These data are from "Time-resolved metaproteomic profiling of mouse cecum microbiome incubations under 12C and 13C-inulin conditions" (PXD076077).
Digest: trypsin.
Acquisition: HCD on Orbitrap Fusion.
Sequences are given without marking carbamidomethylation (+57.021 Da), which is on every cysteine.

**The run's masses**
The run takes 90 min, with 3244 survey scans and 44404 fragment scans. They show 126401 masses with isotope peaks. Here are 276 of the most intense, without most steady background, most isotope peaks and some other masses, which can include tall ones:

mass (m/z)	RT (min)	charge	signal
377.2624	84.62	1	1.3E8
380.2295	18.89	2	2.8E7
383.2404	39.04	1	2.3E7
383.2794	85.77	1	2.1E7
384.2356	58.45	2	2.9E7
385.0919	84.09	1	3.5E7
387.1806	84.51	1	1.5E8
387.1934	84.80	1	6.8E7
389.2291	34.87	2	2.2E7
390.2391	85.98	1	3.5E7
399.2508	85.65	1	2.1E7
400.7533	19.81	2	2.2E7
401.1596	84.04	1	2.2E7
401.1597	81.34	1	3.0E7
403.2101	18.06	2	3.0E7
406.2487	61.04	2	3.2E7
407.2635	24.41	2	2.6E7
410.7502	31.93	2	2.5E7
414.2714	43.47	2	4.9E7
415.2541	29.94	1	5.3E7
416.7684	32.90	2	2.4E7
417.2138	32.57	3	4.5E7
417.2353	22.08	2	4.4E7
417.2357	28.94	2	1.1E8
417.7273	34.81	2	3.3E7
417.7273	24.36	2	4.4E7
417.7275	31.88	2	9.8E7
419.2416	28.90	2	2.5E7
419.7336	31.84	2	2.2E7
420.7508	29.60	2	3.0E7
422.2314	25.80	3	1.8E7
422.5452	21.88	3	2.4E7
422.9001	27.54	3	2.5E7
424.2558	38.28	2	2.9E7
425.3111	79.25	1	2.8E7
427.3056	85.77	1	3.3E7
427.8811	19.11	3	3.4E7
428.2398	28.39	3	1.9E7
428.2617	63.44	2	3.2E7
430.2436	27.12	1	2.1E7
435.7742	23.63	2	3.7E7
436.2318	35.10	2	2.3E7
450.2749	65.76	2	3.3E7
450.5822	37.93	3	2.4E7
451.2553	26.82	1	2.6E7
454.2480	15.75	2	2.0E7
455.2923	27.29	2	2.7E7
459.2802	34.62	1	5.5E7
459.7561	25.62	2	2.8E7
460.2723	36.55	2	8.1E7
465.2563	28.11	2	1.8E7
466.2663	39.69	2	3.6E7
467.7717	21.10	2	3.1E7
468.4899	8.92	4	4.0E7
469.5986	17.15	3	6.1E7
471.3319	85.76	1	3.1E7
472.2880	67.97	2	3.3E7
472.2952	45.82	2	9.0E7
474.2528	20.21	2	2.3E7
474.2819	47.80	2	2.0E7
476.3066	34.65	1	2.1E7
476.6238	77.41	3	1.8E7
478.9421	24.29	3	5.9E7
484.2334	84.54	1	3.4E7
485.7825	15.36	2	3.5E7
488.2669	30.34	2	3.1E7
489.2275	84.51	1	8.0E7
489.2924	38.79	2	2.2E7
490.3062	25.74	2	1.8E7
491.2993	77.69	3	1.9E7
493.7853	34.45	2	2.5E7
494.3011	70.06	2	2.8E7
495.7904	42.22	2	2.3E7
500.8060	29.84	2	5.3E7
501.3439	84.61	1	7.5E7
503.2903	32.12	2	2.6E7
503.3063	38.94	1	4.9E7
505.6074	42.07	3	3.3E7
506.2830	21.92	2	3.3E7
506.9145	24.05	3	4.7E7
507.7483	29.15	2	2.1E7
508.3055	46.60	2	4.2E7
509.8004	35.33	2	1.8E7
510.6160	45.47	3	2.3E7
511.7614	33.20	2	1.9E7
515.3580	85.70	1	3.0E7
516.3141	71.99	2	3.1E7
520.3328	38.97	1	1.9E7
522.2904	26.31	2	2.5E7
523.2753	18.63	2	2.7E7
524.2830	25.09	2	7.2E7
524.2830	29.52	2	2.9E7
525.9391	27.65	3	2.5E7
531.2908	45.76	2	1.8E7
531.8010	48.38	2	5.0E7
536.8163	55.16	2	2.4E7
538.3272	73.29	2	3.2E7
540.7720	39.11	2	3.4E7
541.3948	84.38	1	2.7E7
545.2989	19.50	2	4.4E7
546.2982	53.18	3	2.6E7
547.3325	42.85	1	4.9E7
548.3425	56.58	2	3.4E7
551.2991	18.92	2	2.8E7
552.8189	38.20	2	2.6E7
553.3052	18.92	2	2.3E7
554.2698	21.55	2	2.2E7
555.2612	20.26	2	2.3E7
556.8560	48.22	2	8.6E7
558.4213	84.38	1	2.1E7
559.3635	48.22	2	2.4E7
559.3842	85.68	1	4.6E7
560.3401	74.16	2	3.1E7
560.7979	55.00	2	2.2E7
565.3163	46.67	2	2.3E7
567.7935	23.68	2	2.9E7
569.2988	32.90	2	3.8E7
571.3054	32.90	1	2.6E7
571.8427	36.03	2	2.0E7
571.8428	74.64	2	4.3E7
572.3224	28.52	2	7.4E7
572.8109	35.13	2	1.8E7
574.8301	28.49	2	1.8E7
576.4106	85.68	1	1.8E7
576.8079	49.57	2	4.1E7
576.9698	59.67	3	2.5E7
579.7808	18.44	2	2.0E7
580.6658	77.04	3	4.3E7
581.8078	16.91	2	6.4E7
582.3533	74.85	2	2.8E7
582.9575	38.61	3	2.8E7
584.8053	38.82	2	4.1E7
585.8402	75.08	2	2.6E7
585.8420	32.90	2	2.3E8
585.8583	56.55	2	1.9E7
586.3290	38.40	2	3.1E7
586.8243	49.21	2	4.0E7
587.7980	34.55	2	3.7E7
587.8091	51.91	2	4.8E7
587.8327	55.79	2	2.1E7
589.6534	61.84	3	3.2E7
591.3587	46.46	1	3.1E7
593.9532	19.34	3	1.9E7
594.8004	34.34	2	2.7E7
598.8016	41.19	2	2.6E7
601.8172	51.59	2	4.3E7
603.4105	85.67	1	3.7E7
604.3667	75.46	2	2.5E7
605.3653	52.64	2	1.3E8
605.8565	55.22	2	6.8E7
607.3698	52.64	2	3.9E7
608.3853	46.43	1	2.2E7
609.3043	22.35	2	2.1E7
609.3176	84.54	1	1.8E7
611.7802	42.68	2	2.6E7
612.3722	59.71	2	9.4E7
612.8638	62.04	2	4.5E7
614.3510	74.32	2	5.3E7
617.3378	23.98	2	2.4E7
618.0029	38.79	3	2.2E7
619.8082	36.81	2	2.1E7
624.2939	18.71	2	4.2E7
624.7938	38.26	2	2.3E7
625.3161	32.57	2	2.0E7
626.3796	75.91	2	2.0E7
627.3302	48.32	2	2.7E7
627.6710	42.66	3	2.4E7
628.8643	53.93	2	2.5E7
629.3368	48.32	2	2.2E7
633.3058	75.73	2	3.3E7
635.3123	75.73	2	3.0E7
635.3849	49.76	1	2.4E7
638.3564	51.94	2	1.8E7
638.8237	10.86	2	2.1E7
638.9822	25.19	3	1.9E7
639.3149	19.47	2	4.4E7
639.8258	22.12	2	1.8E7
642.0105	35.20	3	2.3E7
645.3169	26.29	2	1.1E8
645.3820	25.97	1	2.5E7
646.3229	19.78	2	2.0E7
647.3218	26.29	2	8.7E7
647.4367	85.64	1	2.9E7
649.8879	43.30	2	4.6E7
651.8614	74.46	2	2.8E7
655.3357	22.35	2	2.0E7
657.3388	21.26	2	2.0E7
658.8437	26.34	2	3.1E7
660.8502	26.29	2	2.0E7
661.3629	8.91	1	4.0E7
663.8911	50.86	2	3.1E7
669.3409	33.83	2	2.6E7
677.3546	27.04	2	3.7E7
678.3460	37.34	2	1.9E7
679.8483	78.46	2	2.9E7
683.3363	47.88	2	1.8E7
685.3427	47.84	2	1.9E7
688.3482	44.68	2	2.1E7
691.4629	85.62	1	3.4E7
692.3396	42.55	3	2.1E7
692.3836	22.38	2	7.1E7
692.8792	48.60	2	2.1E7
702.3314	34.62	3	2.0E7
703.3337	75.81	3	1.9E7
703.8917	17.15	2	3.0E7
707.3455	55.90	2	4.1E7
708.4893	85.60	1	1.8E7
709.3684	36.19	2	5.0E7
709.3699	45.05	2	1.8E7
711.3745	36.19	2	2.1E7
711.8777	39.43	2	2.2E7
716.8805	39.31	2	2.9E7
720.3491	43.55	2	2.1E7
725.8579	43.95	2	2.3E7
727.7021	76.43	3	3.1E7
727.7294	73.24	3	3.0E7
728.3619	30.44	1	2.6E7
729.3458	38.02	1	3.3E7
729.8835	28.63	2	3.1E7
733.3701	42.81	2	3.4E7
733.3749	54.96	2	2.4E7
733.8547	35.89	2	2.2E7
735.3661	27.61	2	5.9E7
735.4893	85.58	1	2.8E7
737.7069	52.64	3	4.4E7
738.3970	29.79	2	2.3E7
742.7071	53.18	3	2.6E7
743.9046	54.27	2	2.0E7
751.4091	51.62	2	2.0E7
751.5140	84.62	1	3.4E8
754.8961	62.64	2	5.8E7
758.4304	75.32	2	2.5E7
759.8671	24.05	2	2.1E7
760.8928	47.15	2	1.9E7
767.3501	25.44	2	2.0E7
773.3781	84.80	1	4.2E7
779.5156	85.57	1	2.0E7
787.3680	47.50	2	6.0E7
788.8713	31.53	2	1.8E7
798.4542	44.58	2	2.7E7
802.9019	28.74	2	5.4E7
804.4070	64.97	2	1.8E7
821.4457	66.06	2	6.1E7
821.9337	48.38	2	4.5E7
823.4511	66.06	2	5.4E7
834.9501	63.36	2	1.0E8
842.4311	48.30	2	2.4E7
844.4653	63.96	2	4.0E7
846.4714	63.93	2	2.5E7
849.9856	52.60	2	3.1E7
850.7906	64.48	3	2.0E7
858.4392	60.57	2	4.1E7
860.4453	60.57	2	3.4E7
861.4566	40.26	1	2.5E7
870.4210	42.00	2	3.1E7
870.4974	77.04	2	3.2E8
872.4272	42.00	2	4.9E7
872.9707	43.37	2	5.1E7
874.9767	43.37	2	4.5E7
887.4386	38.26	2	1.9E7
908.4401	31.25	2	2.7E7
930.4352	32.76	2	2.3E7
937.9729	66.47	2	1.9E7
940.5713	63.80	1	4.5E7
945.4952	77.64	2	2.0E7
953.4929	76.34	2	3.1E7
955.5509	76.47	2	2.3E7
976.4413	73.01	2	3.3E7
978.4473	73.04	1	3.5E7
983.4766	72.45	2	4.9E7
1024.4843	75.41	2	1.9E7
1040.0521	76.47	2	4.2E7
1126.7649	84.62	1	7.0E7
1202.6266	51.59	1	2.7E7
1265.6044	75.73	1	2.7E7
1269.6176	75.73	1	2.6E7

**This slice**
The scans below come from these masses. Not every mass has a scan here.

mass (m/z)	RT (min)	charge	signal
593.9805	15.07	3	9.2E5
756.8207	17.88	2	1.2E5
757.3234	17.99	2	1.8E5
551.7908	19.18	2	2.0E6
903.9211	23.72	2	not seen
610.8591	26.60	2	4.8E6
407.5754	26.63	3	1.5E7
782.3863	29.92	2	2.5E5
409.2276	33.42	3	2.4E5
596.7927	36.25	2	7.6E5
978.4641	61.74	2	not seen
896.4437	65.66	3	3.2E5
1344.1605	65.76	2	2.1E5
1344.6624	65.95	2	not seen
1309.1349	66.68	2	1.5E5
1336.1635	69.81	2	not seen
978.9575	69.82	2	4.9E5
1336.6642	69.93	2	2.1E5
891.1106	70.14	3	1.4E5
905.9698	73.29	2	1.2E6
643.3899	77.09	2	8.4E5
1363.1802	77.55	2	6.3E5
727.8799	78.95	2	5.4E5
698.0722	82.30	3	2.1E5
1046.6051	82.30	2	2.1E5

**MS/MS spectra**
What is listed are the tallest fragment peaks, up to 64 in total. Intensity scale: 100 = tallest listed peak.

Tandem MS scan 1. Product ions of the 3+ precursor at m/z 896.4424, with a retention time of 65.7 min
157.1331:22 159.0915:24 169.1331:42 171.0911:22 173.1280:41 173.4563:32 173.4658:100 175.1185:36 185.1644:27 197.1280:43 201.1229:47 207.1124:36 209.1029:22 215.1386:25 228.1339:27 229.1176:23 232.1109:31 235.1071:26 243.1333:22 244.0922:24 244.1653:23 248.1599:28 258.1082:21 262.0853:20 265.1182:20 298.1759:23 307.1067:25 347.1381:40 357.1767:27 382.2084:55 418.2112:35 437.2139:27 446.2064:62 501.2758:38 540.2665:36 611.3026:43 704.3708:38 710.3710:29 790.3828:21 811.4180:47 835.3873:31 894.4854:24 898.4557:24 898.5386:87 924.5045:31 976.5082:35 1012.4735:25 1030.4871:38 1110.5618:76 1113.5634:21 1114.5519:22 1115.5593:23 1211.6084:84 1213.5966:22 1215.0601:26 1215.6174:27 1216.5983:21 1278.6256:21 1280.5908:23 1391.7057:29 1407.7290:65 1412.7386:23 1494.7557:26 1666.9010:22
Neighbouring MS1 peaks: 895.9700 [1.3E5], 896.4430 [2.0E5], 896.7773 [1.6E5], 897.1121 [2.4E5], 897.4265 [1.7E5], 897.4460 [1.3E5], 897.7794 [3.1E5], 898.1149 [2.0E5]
Top candidate: GAAM[+15.9949]VPSEGTIYSPVTGEITVAYETK
P(correct): 99%
Labelled peaks:
ion	m/z
y11	1211.61
y10	1110.56
y13	1407.73
b5	446.21
b5-CH4SO	382.21
y7	811.42
y5	611.30
b4	347.14
y13^2	704.37
b11	1030.49
y4	540.27
a5	418.21
y8	924.50
y6	710.37
y2	248.16
y14	1494.76
b11-H2O	1012.47
b13	1280.59
int. PVT	298.18

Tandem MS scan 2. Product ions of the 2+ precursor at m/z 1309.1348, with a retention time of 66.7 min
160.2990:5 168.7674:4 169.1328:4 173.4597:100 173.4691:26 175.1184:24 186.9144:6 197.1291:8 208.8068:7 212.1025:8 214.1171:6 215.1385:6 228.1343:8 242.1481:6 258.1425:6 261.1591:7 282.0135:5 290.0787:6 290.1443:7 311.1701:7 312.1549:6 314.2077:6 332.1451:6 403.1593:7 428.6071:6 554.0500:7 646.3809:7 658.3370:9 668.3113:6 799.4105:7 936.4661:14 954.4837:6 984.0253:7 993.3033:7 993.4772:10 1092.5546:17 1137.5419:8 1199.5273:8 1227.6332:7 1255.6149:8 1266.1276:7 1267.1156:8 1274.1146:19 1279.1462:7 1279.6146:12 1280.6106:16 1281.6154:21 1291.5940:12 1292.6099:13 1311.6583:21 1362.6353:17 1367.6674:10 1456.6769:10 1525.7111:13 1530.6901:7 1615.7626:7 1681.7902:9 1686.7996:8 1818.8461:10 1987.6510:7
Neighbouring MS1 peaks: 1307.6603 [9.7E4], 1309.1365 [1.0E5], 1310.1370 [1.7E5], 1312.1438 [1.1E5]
Top candidate: no confident match

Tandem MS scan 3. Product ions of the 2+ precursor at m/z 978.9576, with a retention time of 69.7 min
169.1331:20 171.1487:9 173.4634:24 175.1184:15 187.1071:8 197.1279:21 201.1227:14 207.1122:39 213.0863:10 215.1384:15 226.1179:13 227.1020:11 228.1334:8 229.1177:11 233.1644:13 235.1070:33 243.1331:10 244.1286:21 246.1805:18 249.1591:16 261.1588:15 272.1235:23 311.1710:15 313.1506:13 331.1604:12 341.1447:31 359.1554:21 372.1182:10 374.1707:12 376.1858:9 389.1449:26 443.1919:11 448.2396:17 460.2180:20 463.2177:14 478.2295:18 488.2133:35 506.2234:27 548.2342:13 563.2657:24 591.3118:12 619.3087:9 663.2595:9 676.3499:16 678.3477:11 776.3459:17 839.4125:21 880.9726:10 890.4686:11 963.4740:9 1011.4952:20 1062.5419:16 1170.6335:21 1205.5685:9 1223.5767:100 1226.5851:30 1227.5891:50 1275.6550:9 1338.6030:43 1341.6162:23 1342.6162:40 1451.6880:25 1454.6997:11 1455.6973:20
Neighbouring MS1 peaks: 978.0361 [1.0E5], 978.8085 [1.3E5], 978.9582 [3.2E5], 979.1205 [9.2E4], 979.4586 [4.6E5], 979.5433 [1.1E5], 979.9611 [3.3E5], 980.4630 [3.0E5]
Top candidate: N[+0.9840]GVSFIDPDTAYIDSDVK
P(correct): 98%
Labelled peaks:
ion	m/z
y11	1223.58
y12	1338.60
b5-H2O	488.21
b4-H2O	341.14
b5	506.22
y13	1451.69
y5	563.27
b3	272.12
b4	359.16
y7	839.41
a3	244.13
y9	1011.50
a5	478.23
y2	246.18
y4	448.24
y6	676.35
int. SFID	463.22
int. PDTAY	548.23
a4	331.16
a6	591.31
b6	619.31
int. FID	376.19
y11-H2O	1205.57

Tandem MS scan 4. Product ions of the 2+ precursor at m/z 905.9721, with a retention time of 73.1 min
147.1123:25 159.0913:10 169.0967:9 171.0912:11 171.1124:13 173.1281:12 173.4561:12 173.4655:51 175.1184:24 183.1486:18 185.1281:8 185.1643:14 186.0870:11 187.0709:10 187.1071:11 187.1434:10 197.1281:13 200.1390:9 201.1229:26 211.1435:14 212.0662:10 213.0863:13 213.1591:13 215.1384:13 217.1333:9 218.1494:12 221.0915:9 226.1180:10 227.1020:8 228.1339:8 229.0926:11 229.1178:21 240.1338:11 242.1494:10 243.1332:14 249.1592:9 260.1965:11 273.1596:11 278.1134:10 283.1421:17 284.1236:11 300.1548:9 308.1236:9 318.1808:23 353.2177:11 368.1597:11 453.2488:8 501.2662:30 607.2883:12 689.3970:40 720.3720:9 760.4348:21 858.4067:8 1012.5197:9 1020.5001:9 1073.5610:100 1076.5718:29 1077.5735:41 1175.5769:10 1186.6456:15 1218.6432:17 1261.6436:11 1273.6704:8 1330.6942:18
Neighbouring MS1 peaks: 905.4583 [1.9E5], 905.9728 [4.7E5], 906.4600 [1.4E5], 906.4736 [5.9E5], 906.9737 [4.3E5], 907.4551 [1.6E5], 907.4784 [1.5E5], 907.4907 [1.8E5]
Top candidate: IGFYGSLPTDAPANFLK
P(correct): 99%
Labelled peaks:
ion	m/z
y10	1073.56
y6	689.40
y1	147.11
b3	318.18
y7	760.43
y13	1330.69
int. PAN	283.14
y11	1186.65
b2	171.11
b6-H2O	607.29
y2	260.20
int. APA	240.13
int. DAP	284.12
int. GFY	368.16
int. YGS	308.12
b7-H2O	720.37
y12	1273.67

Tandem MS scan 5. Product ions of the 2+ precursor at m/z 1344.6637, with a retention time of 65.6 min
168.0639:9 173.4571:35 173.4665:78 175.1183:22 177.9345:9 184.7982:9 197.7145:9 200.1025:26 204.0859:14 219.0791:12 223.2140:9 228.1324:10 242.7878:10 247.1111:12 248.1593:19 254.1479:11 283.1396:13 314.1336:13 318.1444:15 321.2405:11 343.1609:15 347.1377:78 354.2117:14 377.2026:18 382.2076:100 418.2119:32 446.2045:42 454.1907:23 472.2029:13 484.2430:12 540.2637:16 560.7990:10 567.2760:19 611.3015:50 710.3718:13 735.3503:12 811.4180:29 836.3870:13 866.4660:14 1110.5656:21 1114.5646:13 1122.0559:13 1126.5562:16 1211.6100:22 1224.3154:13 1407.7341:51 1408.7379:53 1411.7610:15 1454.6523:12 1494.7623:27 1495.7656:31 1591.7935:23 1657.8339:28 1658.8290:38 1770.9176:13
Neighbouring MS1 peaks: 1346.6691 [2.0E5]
Top candidate: GAAM[+15.9949]VPSEGTIYSPVTGEITVAYETK with an M+1 precursor
P(correct): 99%
Labelled peaks:
ion	m/z
b5-CH4SO	382.21
b4	347.14
y13+i	1408.74
y13	1407.73
y5	611.30
b5	446.20
y15+i	1658.83
a5	418.21
y14+i	1495.77
y7	811.42
y15	1657.83
y14	1494.76
b3	200.10
y11	1211.61
y10	1110.57
y2	248.16
y3	377.20
y4	540.26
int. PSE	314.13
b4-CH4SO	283.14
y16	1770.92
y6	710.37
int. PSEGT	472.20
int. PVTGE	484.24

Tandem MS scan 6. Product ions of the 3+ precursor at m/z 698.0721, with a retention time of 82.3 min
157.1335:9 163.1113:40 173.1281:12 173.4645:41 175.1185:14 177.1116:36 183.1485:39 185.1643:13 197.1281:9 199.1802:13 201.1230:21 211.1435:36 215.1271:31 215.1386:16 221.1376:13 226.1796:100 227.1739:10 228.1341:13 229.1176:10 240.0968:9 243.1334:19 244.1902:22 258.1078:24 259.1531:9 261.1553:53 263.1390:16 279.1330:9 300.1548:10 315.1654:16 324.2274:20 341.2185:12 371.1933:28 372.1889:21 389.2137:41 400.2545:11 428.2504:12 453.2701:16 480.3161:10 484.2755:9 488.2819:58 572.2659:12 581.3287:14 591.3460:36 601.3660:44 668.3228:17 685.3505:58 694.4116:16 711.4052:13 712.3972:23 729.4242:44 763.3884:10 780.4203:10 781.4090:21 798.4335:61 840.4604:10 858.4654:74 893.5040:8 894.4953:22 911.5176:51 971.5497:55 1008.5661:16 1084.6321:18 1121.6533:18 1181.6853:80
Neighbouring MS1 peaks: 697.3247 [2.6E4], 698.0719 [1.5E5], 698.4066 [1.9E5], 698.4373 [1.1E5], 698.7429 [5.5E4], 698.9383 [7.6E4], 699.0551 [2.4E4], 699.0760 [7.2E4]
Top candidate: ISNIQEILPLLEQIVQGGK
P(correct): 99%
Labelled peaks:
ion	m/z
y11	1181.69
y8	858.47
b7	798.43
b6	685.35
y5	488.28
y9	971.55
y3	261.16
b8	911.52
y7	729.42
y6	601.37
y4	389.21
int. LP-CO	183.15
int. LP	211.14
y11^2	591.35
int. IQE	371.19
int. QE	258.11
y7-NH3	712.40
b8-NH3	894.50
b7-NH3	781.41
b2	201.12
y4-NH3	372.19
int. ILP	324.23
int. EI	243.13
b10	1121.65
y10	1084.63
b6-NH3	668.32
int. EILP	453.27
b3	315.17
b9	1008.57
int. PLLEQI	694.41
int. EI-CO	215.14
int. PLLEQ	581.33
int. NI	228.13
int. IL-CO	199.18
b4	428.25
int. QIV	341.22
a2	173.13
a4	400.25
int. IL	227.17
b7-H2O	780.42
y8-H2O	840.46
int. QE-H2O	240.10
int. IQEI	484.28
b8-H2O	893.50

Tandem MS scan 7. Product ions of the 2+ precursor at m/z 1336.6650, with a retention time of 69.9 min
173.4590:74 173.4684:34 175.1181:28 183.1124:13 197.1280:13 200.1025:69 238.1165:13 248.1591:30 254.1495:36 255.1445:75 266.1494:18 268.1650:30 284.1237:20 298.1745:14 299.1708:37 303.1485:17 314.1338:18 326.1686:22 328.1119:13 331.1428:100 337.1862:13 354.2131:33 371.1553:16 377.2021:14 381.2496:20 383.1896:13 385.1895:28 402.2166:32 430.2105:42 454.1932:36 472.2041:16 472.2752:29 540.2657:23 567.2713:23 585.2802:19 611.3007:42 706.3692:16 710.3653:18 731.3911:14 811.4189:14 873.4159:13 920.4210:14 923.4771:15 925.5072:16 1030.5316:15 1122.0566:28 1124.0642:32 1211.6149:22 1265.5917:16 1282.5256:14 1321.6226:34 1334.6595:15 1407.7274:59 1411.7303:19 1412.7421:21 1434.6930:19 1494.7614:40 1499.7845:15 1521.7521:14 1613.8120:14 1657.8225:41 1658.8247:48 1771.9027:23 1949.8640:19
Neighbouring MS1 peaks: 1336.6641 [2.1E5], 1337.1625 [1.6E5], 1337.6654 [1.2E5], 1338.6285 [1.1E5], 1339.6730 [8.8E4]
Top candidate: GAAMVPSEGTIYSPVTGEITVAYETK with an M+1 precursor
P(correct): 99%
Labelled peaks:
ion	m/z
b4	331.14
b3	200.10
y13	1407.73
y15+i	1658.82
b5	430.21
y5	611.30
y15	1657.82
y14	1494.76
a5	402.22
y2	248.16
y4	540.27
y11	1211.61
y6	710.37
int. PSE	314.13
a4	303.15
int. PSEGT	472.20
int. PSEG	371.16
y7	811.42
y3	377.20
int. PVT	298.17

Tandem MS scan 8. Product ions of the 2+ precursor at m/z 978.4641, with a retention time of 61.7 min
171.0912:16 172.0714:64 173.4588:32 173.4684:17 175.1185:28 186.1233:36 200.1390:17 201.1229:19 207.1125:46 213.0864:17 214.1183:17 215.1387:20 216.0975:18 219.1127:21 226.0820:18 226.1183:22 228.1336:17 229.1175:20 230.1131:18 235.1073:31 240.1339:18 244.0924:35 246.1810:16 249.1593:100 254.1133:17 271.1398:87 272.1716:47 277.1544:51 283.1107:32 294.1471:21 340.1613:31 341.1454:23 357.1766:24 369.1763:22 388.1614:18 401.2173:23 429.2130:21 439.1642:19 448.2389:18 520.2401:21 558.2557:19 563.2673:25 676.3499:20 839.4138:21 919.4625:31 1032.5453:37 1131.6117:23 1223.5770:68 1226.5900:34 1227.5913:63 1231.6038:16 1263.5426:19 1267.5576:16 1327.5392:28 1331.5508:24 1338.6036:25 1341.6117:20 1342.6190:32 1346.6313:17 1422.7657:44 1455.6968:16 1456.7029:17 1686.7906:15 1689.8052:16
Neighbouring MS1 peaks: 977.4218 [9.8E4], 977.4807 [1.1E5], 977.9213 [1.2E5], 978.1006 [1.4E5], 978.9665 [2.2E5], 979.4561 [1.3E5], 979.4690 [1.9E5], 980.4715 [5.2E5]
Relative to scan 3, the neutral mass is about 0.99 Da lighter. The peaks in common include that scan's y2, y4, y5, y6, y7, y11 and y12. Moved by the same mass: that scan's b3 to 271.14.
Top candidate: NGVSFIDPDTAYIDSDVK
P(correct): 99%
Labelled peaks:
ion	m/z
b3	271.14
y11	1223.58
b2	172.07
b4-H2O	340.16
y5	563.27
y12	1338.60
b4-NH3	341.15
y7	839.41
y6	676.35
b12-NH3	1263.54
y4	448.24
b3-NH3	254.11
y2	246.18

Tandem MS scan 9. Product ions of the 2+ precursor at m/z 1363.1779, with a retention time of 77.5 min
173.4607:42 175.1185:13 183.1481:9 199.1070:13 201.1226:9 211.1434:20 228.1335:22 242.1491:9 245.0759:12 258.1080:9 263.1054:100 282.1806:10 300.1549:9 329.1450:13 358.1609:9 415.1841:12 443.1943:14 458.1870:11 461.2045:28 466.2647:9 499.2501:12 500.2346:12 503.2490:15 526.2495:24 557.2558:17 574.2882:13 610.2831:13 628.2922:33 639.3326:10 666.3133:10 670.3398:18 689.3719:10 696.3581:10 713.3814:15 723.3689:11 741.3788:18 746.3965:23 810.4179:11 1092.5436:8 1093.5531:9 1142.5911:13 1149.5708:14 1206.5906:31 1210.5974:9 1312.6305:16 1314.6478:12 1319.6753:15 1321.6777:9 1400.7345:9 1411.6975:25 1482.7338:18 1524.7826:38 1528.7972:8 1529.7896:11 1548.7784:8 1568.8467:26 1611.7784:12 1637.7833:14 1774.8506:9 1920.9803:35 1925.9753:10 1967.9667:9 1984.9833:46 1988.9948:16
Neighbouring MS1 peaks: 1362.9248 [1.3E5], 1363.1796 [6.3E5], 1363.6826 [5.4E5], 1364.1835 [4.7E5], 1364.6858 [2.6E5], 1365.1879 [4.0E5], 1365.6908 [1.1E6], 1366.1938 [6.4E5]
Top candidate: AAADELGLPLYEYLGGPNAHVLPTPM[+15.9949]
P(correct): 98%
Labelled peaks:
ion	m/z
y2	263.11
y18	1984.98
y18-CH4SO	1920.98
b7	628.29
y12	1206.59
y4	461.20
int. LGG	228.13
b8	741.38
y14	1482.73
y13	1319.68
a8	713.38
int. PLYE	503.25
y4-H2O	443.19
y11	1149.57
b4	329.15
y12-CH4SO	1142.59
y5	574.29
b7-H2O	610.28
y2-CH4SO	199.11
y15	1611.78
int. DELG	415.18
y7	810.42
b5	458.19
b8-H2O	723.37
int. PLYEY	666.31
y18-NH3	1967.97
int. AAD	258.11
int. DEL	358.16
y10+i	1093.55
y16	1774.85
y3-CH4SO	300.15
y10	1092.54

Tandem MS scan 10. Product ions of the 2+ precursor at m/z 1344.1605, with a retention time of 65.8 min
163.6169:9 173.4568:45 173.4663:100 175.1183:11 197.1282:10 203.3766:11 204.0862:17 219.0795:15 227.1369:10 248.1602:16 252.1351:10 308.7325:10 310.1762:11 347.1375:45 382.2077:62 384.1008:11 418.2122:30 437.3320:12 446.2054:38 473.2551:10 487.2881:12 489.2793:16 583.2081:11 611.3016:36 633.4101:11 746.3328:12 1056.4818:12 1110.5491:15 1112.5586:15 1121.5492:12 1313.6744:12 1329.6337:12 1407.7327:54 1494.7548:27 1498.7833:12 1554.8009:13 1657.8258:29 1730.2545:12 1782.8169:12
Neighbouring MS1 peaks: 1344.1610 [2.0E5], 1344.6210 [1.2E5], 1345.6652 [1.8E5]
The same neutral mass as scan 1, in a different charge state and at about the same time. Shared peaks include scan 1's b4, b5, y2, y5, y13 and y14.
Top candidate: GAAM[+15.9949]VPSEGTIYSPVTGEITVAYETK
P(correct): 90%
Labelled peaks:
ion	m/z
b5-CH4SO	382.21
y13	1407.73
b4	347.14
b5	446.21
y5	611.30
a5	418.21
y15	1657.83
y14	1494.75
y2	248.16
y21-H2O^2	1112.56
y21^2	1121.55

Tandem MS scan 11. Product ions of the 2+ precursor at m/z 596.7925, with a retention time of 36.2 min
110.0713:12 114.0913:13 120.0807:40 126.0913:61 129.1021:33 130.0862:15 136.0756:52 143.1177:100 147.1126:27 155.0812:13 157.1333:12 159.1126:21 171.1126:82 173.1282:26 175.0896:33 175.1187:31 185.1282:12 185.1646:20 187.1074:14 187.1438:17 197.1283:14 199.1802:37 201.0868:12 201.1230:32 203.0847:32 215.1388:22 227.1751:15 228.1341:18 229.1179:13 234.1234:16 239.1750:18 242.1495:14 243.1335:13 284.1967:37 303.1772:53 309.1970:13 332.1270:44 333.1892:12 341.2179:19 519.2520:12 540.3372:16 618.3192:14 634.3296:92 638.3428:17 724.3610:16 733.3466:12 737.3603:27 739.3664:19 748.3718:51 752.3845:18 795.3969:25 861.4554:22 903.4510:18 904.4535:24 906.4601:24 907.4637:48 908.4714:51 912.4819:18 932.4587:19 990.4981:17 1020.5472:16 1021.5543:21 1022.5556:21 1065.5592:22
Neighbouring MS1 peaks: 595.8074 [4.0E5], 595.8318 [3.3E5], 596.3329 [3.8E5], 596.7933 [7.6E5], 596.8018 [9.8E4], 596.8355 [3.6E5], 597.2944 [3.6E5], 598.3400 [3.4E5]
Top candidate: MAELNPTNFR
P(correct): 99%
Labelled peaks:
ion	m/z
y5	634.33
y6	748.37
b3	332.13
immonium F	120.08
a2	175.09
b2	203.08
y1	175.12
y7	861.46
y8	990.50

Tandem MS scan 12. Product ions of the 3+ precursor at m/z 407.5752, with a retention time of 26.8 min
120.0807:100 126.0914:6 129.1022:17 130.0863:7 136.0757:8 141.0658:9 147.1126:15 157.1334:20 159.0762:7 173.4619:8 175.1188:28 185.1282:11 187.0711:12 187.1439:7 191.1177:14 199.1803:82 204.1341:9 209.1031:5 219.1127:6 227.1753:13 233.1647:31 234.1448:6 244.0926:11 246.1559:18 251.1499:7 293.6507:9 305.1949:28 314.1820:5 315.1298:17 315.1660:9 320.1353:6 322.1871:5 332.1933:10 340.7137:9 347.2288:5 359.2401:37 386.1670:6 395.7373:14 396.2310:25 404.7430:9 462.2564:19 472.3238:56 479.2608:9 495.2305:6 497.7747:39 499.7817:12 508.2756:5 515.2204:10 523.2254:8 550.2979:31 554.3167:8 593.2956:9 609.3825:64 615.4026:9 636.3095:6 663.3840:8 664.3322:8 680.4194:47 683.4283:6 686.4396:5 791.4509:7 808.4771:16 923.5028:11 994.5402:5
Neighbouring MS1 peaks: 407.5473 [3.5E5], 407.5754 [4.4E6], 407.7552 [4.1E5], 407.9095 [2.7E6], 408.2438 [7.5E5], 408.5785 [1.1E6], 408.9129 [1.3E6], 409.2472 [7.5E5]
Top candidate: IIADQAHLLAR
P(correct): 99%
Labelled peaks:
ion	m/z
a2	199.18
y5	609.38
y4	472.32
y6	680.42
y9^2	497.77
y3	359.24
y5^2	305.19
y1	175.12
y7-NH3^2	396.23
int. IA-CO	157.13
y8^2	462.26
y2	246.16
int. ADQ	315.13
y7	808.48
b2	227.18
int. AD	187.07
y8	923.50
int. IA	185.13
int. DQ	244.09
y6^2	340.71
y7^2	404.74
y10^2	554.32
y7-NH3	791.45
int. HL	251.15
int. AD-CO	159.08
int. ADQA	386.17
int. AH	209.10
y9	994.54
int. AHL	322.19

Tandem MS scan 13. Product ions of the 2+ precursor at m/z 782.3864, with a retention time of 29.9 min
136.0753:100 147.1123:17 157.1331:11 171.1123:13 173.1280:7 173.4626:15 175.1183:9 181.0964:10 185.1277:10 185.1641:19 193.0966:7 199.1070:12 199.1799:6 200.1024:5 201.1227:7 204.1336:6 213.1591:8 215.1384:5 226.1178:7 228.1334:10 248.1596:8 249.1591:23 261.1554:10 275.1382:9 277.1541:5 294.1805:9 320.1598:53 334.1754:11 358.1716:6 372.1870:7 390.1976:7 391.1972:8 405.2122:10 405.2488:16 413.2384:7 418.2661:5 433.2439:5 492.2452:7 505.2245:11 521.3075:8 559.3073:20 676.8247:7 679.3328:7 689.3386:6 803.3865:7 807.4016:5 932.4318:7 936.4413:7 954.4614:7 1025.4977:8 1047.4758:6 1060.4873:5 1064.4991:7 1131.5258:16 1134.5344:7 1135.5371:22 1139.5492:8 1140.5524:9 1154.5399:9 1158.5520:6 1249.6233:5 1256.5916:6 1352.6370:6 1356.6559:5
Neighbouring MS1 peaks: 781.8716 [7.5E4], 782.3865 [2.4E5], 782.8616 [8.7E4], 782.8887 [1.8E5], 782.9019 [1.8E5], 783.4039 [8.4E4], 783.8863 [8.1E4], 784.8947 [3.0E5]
Top candidate: VGYIAQENALDENK
P(correct): 99%
Labelled peaks:
ion	m/z
immonium Y	136.08
b3	320.16
y1	147.11
y10	1131.53
a4	405.25
int. GYI	334.18
y4	505.22
int. GYIA	405.21
y2	261.16
y3-H2O	372.19
y8	932.43
y7	803.39
y3	390.20
y6	689.34
b4	433.24
y9	1060.49

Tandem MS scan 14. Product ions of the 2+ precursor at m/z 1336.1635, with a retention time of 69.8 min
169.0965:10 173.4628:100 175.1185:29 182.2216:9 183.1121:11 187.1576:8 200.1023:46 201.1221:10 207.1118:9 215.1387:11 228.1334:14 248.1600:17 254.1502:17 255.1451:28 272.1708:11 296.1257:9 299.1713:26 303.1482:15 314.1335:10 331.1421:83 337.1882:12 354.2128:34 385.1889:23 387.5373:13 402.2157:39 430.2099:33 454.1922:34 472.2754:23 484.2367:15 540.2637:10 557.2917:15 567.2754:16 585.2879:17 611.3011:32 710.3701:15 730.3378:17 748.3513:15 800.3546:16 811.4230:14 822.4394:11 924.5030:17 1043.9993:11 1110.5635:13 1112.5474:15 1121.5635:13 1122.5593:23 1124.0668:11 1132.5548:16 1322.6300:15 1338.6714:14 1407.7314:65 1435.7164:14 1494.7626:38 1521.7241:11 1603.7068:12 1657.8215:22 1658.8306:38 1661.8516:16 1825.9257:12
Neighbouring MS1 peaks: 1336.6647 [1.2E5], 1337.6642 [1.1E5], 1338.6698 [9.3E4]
Against scan 1, this peptide measures about 15.99 Da lighter. The peaks in common include that scan's y4, y5, y6, y7, y8, y10, y13 and y14. Moved by the same mass: scan 1's b4 to 331.14, b5 to 430.21.
Top candidate: GAAMVPSEGTIYSPVTGEITVAYETK
P(correct): 99%
Labelled peaks:
ion	m/z
b4	331.14
y13	1407.73
b3	200.10
a5	402.22
y15+i	1658.83
y14	1494.76
b5	430.21
y5	611.30
y15	1657.82
y2	248.16
y8	924.50
int. PSEGTI	585.29
b9	800.35
y21-H2O^2	1112.55
int. PVTGE	484.24
y6	710.37
a4	303.15
y7	811.42
y10	1110.56
y21^2	1121.56
int. PSE	314.13
y4	540.26
int. PSE-H2O	296.13

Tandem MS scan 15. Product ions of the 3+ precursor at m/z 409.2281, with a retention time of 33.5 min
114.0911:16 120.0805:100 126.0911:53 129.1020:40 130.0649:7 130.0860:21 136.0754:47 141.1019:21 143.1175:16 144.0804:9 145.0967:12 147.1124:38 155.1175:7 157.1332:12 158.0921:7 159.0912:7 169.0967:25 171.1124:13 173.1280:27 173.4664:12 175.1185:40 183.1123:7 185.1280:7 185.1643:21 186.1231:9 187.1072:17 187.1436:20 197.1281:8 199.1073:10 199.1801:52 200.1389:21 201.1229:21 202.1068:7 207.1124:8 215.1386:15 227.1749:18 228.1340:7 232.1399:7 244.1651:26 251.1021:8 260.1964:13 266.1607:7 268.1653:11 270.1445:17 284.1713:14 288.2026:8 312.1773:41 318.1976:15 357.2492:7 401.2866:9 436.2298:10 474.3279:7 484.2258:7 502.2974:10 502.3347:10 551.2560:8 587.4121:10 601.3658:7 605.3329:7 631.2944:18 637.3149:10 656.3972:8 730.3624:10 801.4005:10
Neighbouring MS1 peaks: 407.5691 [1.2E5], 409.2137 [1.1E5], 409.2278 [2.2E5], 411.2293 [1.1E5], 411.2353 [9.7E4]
Top candidate: IITPAVFGDHR
P(correct): 99%
Labelled peaks:
ion	m/z
immonium F	120.08
a2	199.18
y2	312.18
y1	175.12
y5	631.29
b2	227.17
int. TPA	270.14
int. PAV	268.17
y6	730.36
y7	801.40
y4	484.23
y1-NH3	158.09

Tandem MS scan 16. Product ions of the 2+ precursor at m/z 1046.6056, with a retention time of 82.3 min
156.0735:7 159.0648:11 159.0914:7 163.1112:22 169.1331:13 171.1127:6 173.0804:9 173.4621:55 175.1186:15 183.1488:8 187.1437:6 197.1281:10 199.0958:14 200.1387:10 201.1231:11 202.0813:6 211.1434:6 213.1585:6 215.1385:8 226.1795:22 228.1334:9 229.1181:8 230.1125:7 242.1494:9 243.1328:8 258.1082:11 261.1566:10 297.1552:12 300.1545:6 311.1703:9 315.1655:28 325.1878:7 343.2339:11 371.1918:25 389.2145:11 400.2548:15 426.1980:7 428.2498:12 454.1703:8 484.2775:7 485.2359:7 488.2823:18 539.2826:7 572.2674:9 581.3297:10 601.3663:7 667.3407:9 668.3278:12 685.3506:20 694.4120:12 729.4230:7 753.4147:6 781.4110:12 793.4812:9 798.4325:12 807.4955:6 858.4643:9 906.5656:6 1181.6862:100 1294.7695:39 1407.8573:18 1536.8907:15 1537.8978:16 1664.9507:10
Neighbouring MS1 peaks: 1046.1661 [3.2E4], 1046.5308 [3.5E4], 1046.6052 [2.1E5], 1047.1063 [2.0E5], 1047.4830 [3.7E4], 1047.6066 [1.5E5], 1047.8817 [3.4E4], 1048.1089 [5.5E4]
Same neutral mass as scan 6, at another charge and at about the same time. The peaks in common include that scan's b7, y3, y4, y5, y6, y7, y8 and y11.
Top candidate: ISNIQEILPLLEQIVQGGK
P(correct): 99%
Labelled peaks:
ion	m/z
y11	1181.69
y12	1294.77
b3	315.17
int. IQE	371.19
b6	685.35
y5	488.28
y13	1407.86
y14+i	1537.90
a4	400.25
y14	1536.89
b7-NH3	781.41
b7	798.43
b3-H2O	297.16
int. PLLEQI	694.41
b4	428.25
b6-NH3	668.33
y4	389.21
b2	201.12
int. QE	258.11
y15	1664.95
y3	261.16
int. NI-CO	200.14
int. PLLEQ	581.33
int. NI	228.13
int. IQ	242.15
b6-H2O	667.34
y8	858.46
int. LP-CO	183.15
int. EI	243.13
int. EI-CO	215.14
int. IQEI	484.28
y7	729.42
b5-NH3	539.28
int. QE-CO	230.11
int. NIQE	485.24
y6	601.37
int. LP	211.14
int. IV	213.16
int. SN	202.08

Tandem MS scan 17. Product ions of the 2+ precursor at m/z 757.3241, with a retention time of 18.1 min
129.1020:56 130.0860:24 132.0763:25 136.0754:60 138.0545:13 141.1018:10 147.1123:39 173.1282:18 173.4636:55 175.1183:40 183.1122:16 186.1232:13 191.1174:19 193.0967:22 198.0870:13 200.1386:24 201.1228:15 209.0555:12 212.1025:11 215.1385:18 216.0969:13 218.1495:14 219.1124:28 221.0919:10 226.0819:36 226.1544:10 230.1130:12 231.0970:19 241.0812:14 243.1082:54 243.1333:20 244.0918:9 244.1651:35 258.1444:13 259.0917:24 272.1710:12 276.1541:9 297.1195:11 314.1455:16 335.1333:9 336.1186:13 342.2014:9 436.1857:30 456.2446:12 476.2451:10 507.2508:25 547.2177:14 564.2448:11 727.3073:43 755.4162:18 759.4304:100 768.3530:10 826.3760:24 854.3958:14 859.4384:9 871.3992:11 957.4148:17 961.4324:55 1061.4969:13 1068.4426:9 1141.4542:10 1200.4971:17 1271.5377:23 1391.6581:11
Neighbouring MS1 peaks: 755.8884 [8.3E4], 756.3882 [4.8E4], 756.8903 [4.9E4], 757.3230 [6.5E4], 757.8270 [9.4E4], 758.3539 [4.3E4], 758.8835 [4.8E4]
Top candidate: EEIEEDYEGNTGK with an M+1 precursor
P(correct): 70%
Labelled peaks:
ion	m/z
immonium Y	136.08
y1-H2O	129.10
y1	147.11
y1-NH3	130.09
b2	259.09
a2	231.10
b2-H2O	241.08
y2-H2O	186.12
y7	768.35
y5	476.25
y10	1141.45

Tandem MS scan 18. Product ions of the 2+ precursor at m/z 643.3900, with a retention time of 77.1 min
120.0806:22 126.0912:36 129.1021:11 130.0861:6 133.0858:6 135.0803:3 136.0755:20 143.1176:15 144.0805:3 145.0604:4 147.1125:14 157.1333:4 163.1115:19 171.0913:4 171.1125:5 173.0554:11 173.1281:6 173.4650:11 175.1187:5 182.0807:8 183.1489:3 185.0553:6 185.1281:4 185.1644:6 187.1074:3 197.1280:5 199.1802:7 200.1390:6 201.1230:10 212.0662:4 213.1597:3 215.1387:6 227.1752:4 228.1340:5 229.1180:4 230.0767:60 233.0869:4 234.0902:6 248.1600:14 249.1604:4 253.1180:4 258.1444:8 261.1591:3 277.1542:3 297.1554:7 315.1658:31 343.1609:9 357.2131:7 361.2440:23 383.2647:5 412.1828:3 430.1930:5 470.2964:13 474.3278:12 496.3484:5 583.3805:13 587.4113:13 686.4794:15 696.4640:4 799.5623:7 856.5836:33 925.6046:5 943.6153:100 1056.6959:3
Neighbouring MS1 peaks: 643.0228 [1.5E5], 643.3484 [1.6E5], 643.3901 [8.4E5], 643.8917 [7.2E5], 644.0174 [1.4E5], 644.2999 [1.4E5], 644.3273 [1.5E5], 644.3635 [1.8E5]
Top candidate: DGGISGLVLILTK
P(correct): 99%
Labelled peaks:
ion	m/z
y9	943.62
b3	230.08
y8	856.58
a4	315.17
y3	361.24
int. GI-CO	143.12
y6	686.48
y1	147.11
y2	248.16
y5	587.41
y4	474.33
b2	173.06
y1-H2O	129.10
int. IS	201.12
b4	343.16
int. GIS	258.14
int. SGLV	357.21
int. LI-CO	199.18
y7	799.56
int. LT	215.14
int. IS-CO	173.13
int. LV-CO	185.16
y1-NH3	130.09
int. GI	171.11
int. LT-H2O	197.13
int. GLVL	383.26
b5	430.19
int. GGI	228.13
y9-H2O	925.60
b3-H2O	212.07
a2	145.06
int. LI	227.18
b5-H2O	412.18
int. LV	213.16
y10	1056.70

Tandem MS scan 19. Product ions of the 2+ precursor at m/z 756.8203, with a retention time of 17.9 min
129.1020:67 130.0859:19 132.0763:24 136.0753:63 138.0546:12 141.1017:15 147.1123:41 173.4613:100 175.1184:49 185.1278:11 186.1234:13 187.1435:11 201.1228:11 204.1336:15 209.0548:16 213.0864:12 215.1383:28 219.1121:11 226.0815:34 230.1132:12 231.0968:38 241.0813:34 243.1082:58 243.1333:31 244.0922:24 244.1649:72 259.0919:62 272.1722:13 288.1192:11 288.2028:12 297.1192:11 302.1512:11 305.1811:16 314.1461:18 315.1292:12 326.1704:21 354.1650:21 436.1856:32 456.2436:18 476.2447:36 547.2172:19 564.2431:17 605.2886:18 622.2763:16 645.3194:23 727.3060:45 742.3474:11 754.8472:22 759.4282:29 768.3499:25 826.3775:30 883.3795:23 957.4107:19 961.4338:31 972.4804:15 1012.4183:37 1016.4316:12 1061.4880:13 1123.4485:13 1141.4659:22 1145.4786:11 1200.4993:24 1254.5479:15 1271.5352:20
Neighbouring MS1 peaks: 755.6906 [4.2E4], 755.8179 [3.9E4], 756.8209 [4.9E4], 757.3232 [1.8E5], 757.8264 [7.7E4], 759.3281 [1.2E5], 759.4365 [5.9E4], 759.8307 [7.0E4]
Top candidate: EEIEEDYEGNTGK
P(correct): 99%
Labelled peaks:
ion	m/z
y1-H2O	129.10
immonium Y	136.08
b2	259.09
y1	147.11
a2	231.10
y9	1012.42
y5	476.24
b2-H2O	241.08
y7	768.35
y8	883.38
y10	1141.47
b3-H2O	354.17
y1-NH3	130.09
y6	605.29
y3	305.18
y2	204.13
y11	1254.55
y2-H2O	186.12
y10-H2O	1123.45

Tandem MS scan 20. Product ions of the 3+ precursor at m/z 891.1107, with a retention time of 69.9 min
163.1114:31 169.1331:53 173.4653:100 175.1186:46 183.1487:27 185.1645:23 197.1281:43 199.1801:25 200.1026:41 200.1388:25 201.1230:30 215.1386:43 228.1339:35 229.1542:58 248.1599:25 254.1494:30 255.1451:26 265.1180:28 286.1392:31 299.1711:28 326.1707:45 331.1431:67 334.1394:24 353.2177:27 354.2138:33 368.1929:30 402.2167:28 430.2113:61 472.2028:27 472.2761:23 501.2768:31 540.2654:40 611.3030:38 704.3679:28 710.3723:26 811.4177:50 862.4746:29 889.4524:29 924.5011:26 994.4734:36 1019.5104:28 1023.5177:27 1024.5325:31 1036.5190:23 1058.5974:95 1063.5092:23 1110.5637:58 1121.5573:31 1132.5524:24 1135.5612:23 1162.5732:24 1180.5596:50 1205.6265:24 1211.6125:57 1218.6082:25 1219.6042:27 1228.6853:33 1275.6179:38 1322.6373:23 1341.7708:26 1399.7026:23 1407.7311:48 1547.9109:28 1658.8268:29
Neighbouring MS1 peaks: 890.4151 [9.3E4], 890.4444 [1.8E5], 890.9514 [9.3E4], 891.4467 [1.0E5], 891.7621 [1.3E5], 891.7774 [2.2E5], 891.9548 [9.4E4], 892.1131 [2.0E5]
The same neutral mass as scan 14, in a different charge state and at about the same time. The peaks in common include that scan's y4, y5, y6, y7, y8, y10, y13 and y21^2.
Top candidate: GAAMVPSEGTIYSPVTGEITVAYETK
P(correct): 90%
Labelled peaks:
ion	m/z
b4	331.14
b5	430.21
y10	1110.56
y11	1211.61
y7	811.42
y13	1407.73
b3	200.10
y4	540.27
y5	611.30
y21^2	1121.56
y13^2	704.37
a5	402.22
int. PSEGT	472.20
y6	710.37
y8	924.50
y2	248.16
y22-NH3^2	1162.57
y9-NH3	1036.52

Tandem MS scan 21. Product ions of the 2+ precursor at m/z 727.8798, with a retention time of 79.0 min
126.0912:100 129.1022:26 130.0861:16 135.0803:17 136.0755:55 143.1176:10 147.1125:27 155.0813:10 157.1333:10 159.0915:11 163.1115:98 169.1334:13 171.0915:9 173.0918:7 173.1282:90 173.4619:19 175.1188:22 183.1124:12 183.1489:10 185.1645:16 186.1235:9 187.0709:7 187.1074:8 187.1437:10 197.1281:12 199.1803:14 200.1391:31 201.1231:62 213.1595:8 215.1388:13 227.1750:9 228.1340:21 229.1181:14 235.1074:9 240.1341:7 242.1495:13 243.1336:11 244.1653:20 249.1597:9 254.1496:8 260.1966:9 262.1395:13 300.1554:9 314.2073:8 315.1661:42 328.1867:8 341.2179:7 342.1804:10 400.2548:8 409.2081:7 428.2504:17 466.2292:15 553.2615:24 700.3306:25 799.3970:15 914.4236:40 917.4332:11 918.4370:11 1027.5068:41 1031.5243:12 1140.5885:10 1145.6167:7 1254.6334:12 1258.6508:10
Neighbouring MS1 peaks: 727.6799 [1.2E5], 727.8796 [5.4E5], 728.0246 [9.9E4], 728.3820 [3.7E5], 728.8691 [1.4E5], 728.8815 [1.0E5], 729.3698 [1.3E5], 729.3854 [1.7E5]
Top candidate: SLNLLDVFSGFDK
P(correct): 99%
Labelled peaks:
ion	m/z
a2	173.13
b2	201.12
b3	315.17
y9	1027.51
y8	914.42
y1	147.11
y1-H2O	129.10
y6	700.33
y5	553.26
b4	428.25
y1-NH3	130.09
y7	799.40
y4	466.23
y2	262.14
y11	1254.63
b2-H2O	183.11
y10	1140.59
a4	400.25
int. LDV	328.19
int. LNL	341.22
y3	409.21

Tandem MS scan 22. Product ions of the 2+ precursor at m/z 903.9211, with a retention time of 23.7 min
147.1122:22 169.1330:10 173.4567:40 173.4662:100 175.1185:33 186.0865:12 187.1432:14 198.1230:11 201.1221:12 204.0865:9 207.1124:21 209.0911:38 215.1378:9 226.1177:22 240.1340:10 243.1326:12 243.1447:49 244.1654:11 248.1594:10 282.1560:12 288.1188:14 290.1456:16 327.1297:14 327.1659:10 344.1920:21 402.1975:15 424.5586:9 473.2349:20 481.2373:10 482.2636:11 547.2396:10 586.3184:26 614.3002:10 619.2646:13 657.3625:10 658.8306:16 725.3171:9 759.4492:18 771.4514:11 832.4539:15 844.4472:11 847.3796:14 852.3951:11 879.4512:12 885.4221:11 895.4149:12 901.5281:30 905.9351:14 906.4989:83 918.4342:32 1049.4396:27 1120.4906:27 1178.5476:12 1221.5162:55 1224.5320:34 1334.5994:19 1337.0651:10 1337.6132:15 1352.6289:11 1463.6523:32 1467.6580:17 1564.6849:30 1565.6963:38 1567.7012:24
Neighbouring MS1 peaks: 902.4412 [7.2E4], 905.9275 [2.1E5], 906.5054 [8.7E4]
Top candidate: NKTEITASDIDEAEDR
P(correct): 99%
Labelled peaks:
ion	m/z
y11	1221.52
b2	243.14
y14+i	1565.70
y1	175.12
y13	1463.65
y14	1564.68
y10	1120.49
y9	1049.44
b5	586.32
b2-NH3	226.12
b3	344.19
b4	473.23
y12	1334.60
y2	290.15
y7	847.38
y5	619.26
precursor-NH3^2	895.41
b3-NH3	327.17

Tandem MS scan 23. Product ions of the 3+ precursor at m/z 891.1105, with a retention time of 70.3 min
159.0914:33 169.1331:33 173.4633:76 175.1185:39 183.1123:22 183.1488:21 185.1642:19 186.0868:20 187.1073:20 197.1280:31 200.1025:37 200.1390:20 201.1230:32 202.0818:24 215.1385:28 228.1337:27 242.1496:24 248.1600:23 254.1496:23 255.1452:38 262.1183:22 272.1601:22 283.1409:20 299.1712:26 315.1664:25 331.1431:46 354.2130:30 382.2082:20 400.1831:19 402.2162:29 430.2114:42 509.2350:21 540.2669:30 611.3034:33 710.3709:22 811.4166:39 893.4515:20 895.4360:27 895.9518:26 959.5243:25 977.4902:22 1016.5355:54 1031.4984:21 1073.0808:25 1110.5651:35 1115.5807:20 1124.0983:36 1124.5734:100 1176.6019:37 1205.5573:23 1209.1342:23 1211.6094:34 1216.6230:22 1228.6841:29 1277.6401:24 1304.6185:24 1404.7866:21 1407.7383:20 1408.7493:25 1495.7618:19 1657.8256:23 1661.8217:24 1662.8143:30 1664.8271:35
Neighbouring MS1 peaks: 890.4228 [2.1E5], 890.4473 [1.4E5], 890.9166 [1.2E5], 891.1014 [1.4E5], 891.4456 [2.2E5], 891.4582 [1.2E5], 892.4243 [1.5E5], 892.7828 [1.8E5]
Same precursor as scan 20 and at about the same time. The peaks in common include scan 20's y2, y4, y5, y6, y7, y10, y11 and y13.
Top candidate: GAAMVPSEGTIYSPVTGEITVAYETK
P(correct): 90%
Labelled peaks:
ion	m/z
b4	331.14
b5	430.21
y7	811.42
b3	200.10
y10	1110.57
y11	1211.61
y5	611.30
y4	540.27
a5	402.22
y13+i	1408.75
y2	248.16
int. GTI-H2O	254.15
y15	1657.83
y6	710.37
int. GTI	272.16
y13	1407.74

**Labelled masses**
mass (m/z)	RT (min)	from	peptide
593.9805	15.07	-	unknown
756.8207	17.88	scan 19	EEIEEDYEGNTGK
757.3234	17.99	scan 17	EEIEEDYEGNTGK with an M+1 precursor (uncertain)
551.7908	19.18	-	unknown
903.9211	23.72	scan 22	NKTEITASDIDEAEDR
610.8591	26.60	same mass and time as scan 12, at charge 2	IIADQAHLLAR
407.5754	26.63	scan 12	IIADQAHLLAR
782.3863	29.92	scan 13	VGYIAQENALDENK
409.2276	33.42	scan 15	IITPAVFGDHR
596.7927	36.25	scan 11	MAELNPTNFR
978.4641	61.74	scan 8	NGVSFIDPDTAYIDSDVK
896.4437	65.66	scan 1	GAAM[+15.9949]VPSEGTIYSPVTGEITVAYETK
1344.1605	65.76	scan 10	GAAM[+15.9949]VPSEGTIYSPVTGEITVAYETK
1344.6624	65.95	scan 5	GAAM[+15.9949]VPSEGTIYSPVTGEITVAYETK with an M+1 precursor
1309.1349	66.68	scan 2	unknown
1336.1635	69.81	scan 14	GAAMVPSEGTIYSPVTGEITVAYETK
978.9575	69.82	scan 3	N[+0.9840]GVSFIDPDTAYIDSDVK
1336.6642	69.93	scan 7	GAAMVPSEGTIYSPVTGEITVAYETK with an M+1 precursor
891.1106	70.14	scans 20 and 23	GAAMVPSEGTIYSPVTGEITVAYETK
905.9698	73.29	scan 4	IGFYGSLPTDAPANFLK
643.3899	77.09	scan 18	DGGISGLVLILTK
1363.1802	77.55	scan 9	AAADELGLPLYEYLGGPNAHVLPTPM[+15.9949]
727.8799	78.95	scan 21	SLNLLDVFSGFDK
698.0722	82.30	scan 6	ISNIQEILPLLEQIVQGGK
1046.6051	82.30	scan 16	ISNIQEILPLLEQIVQGGK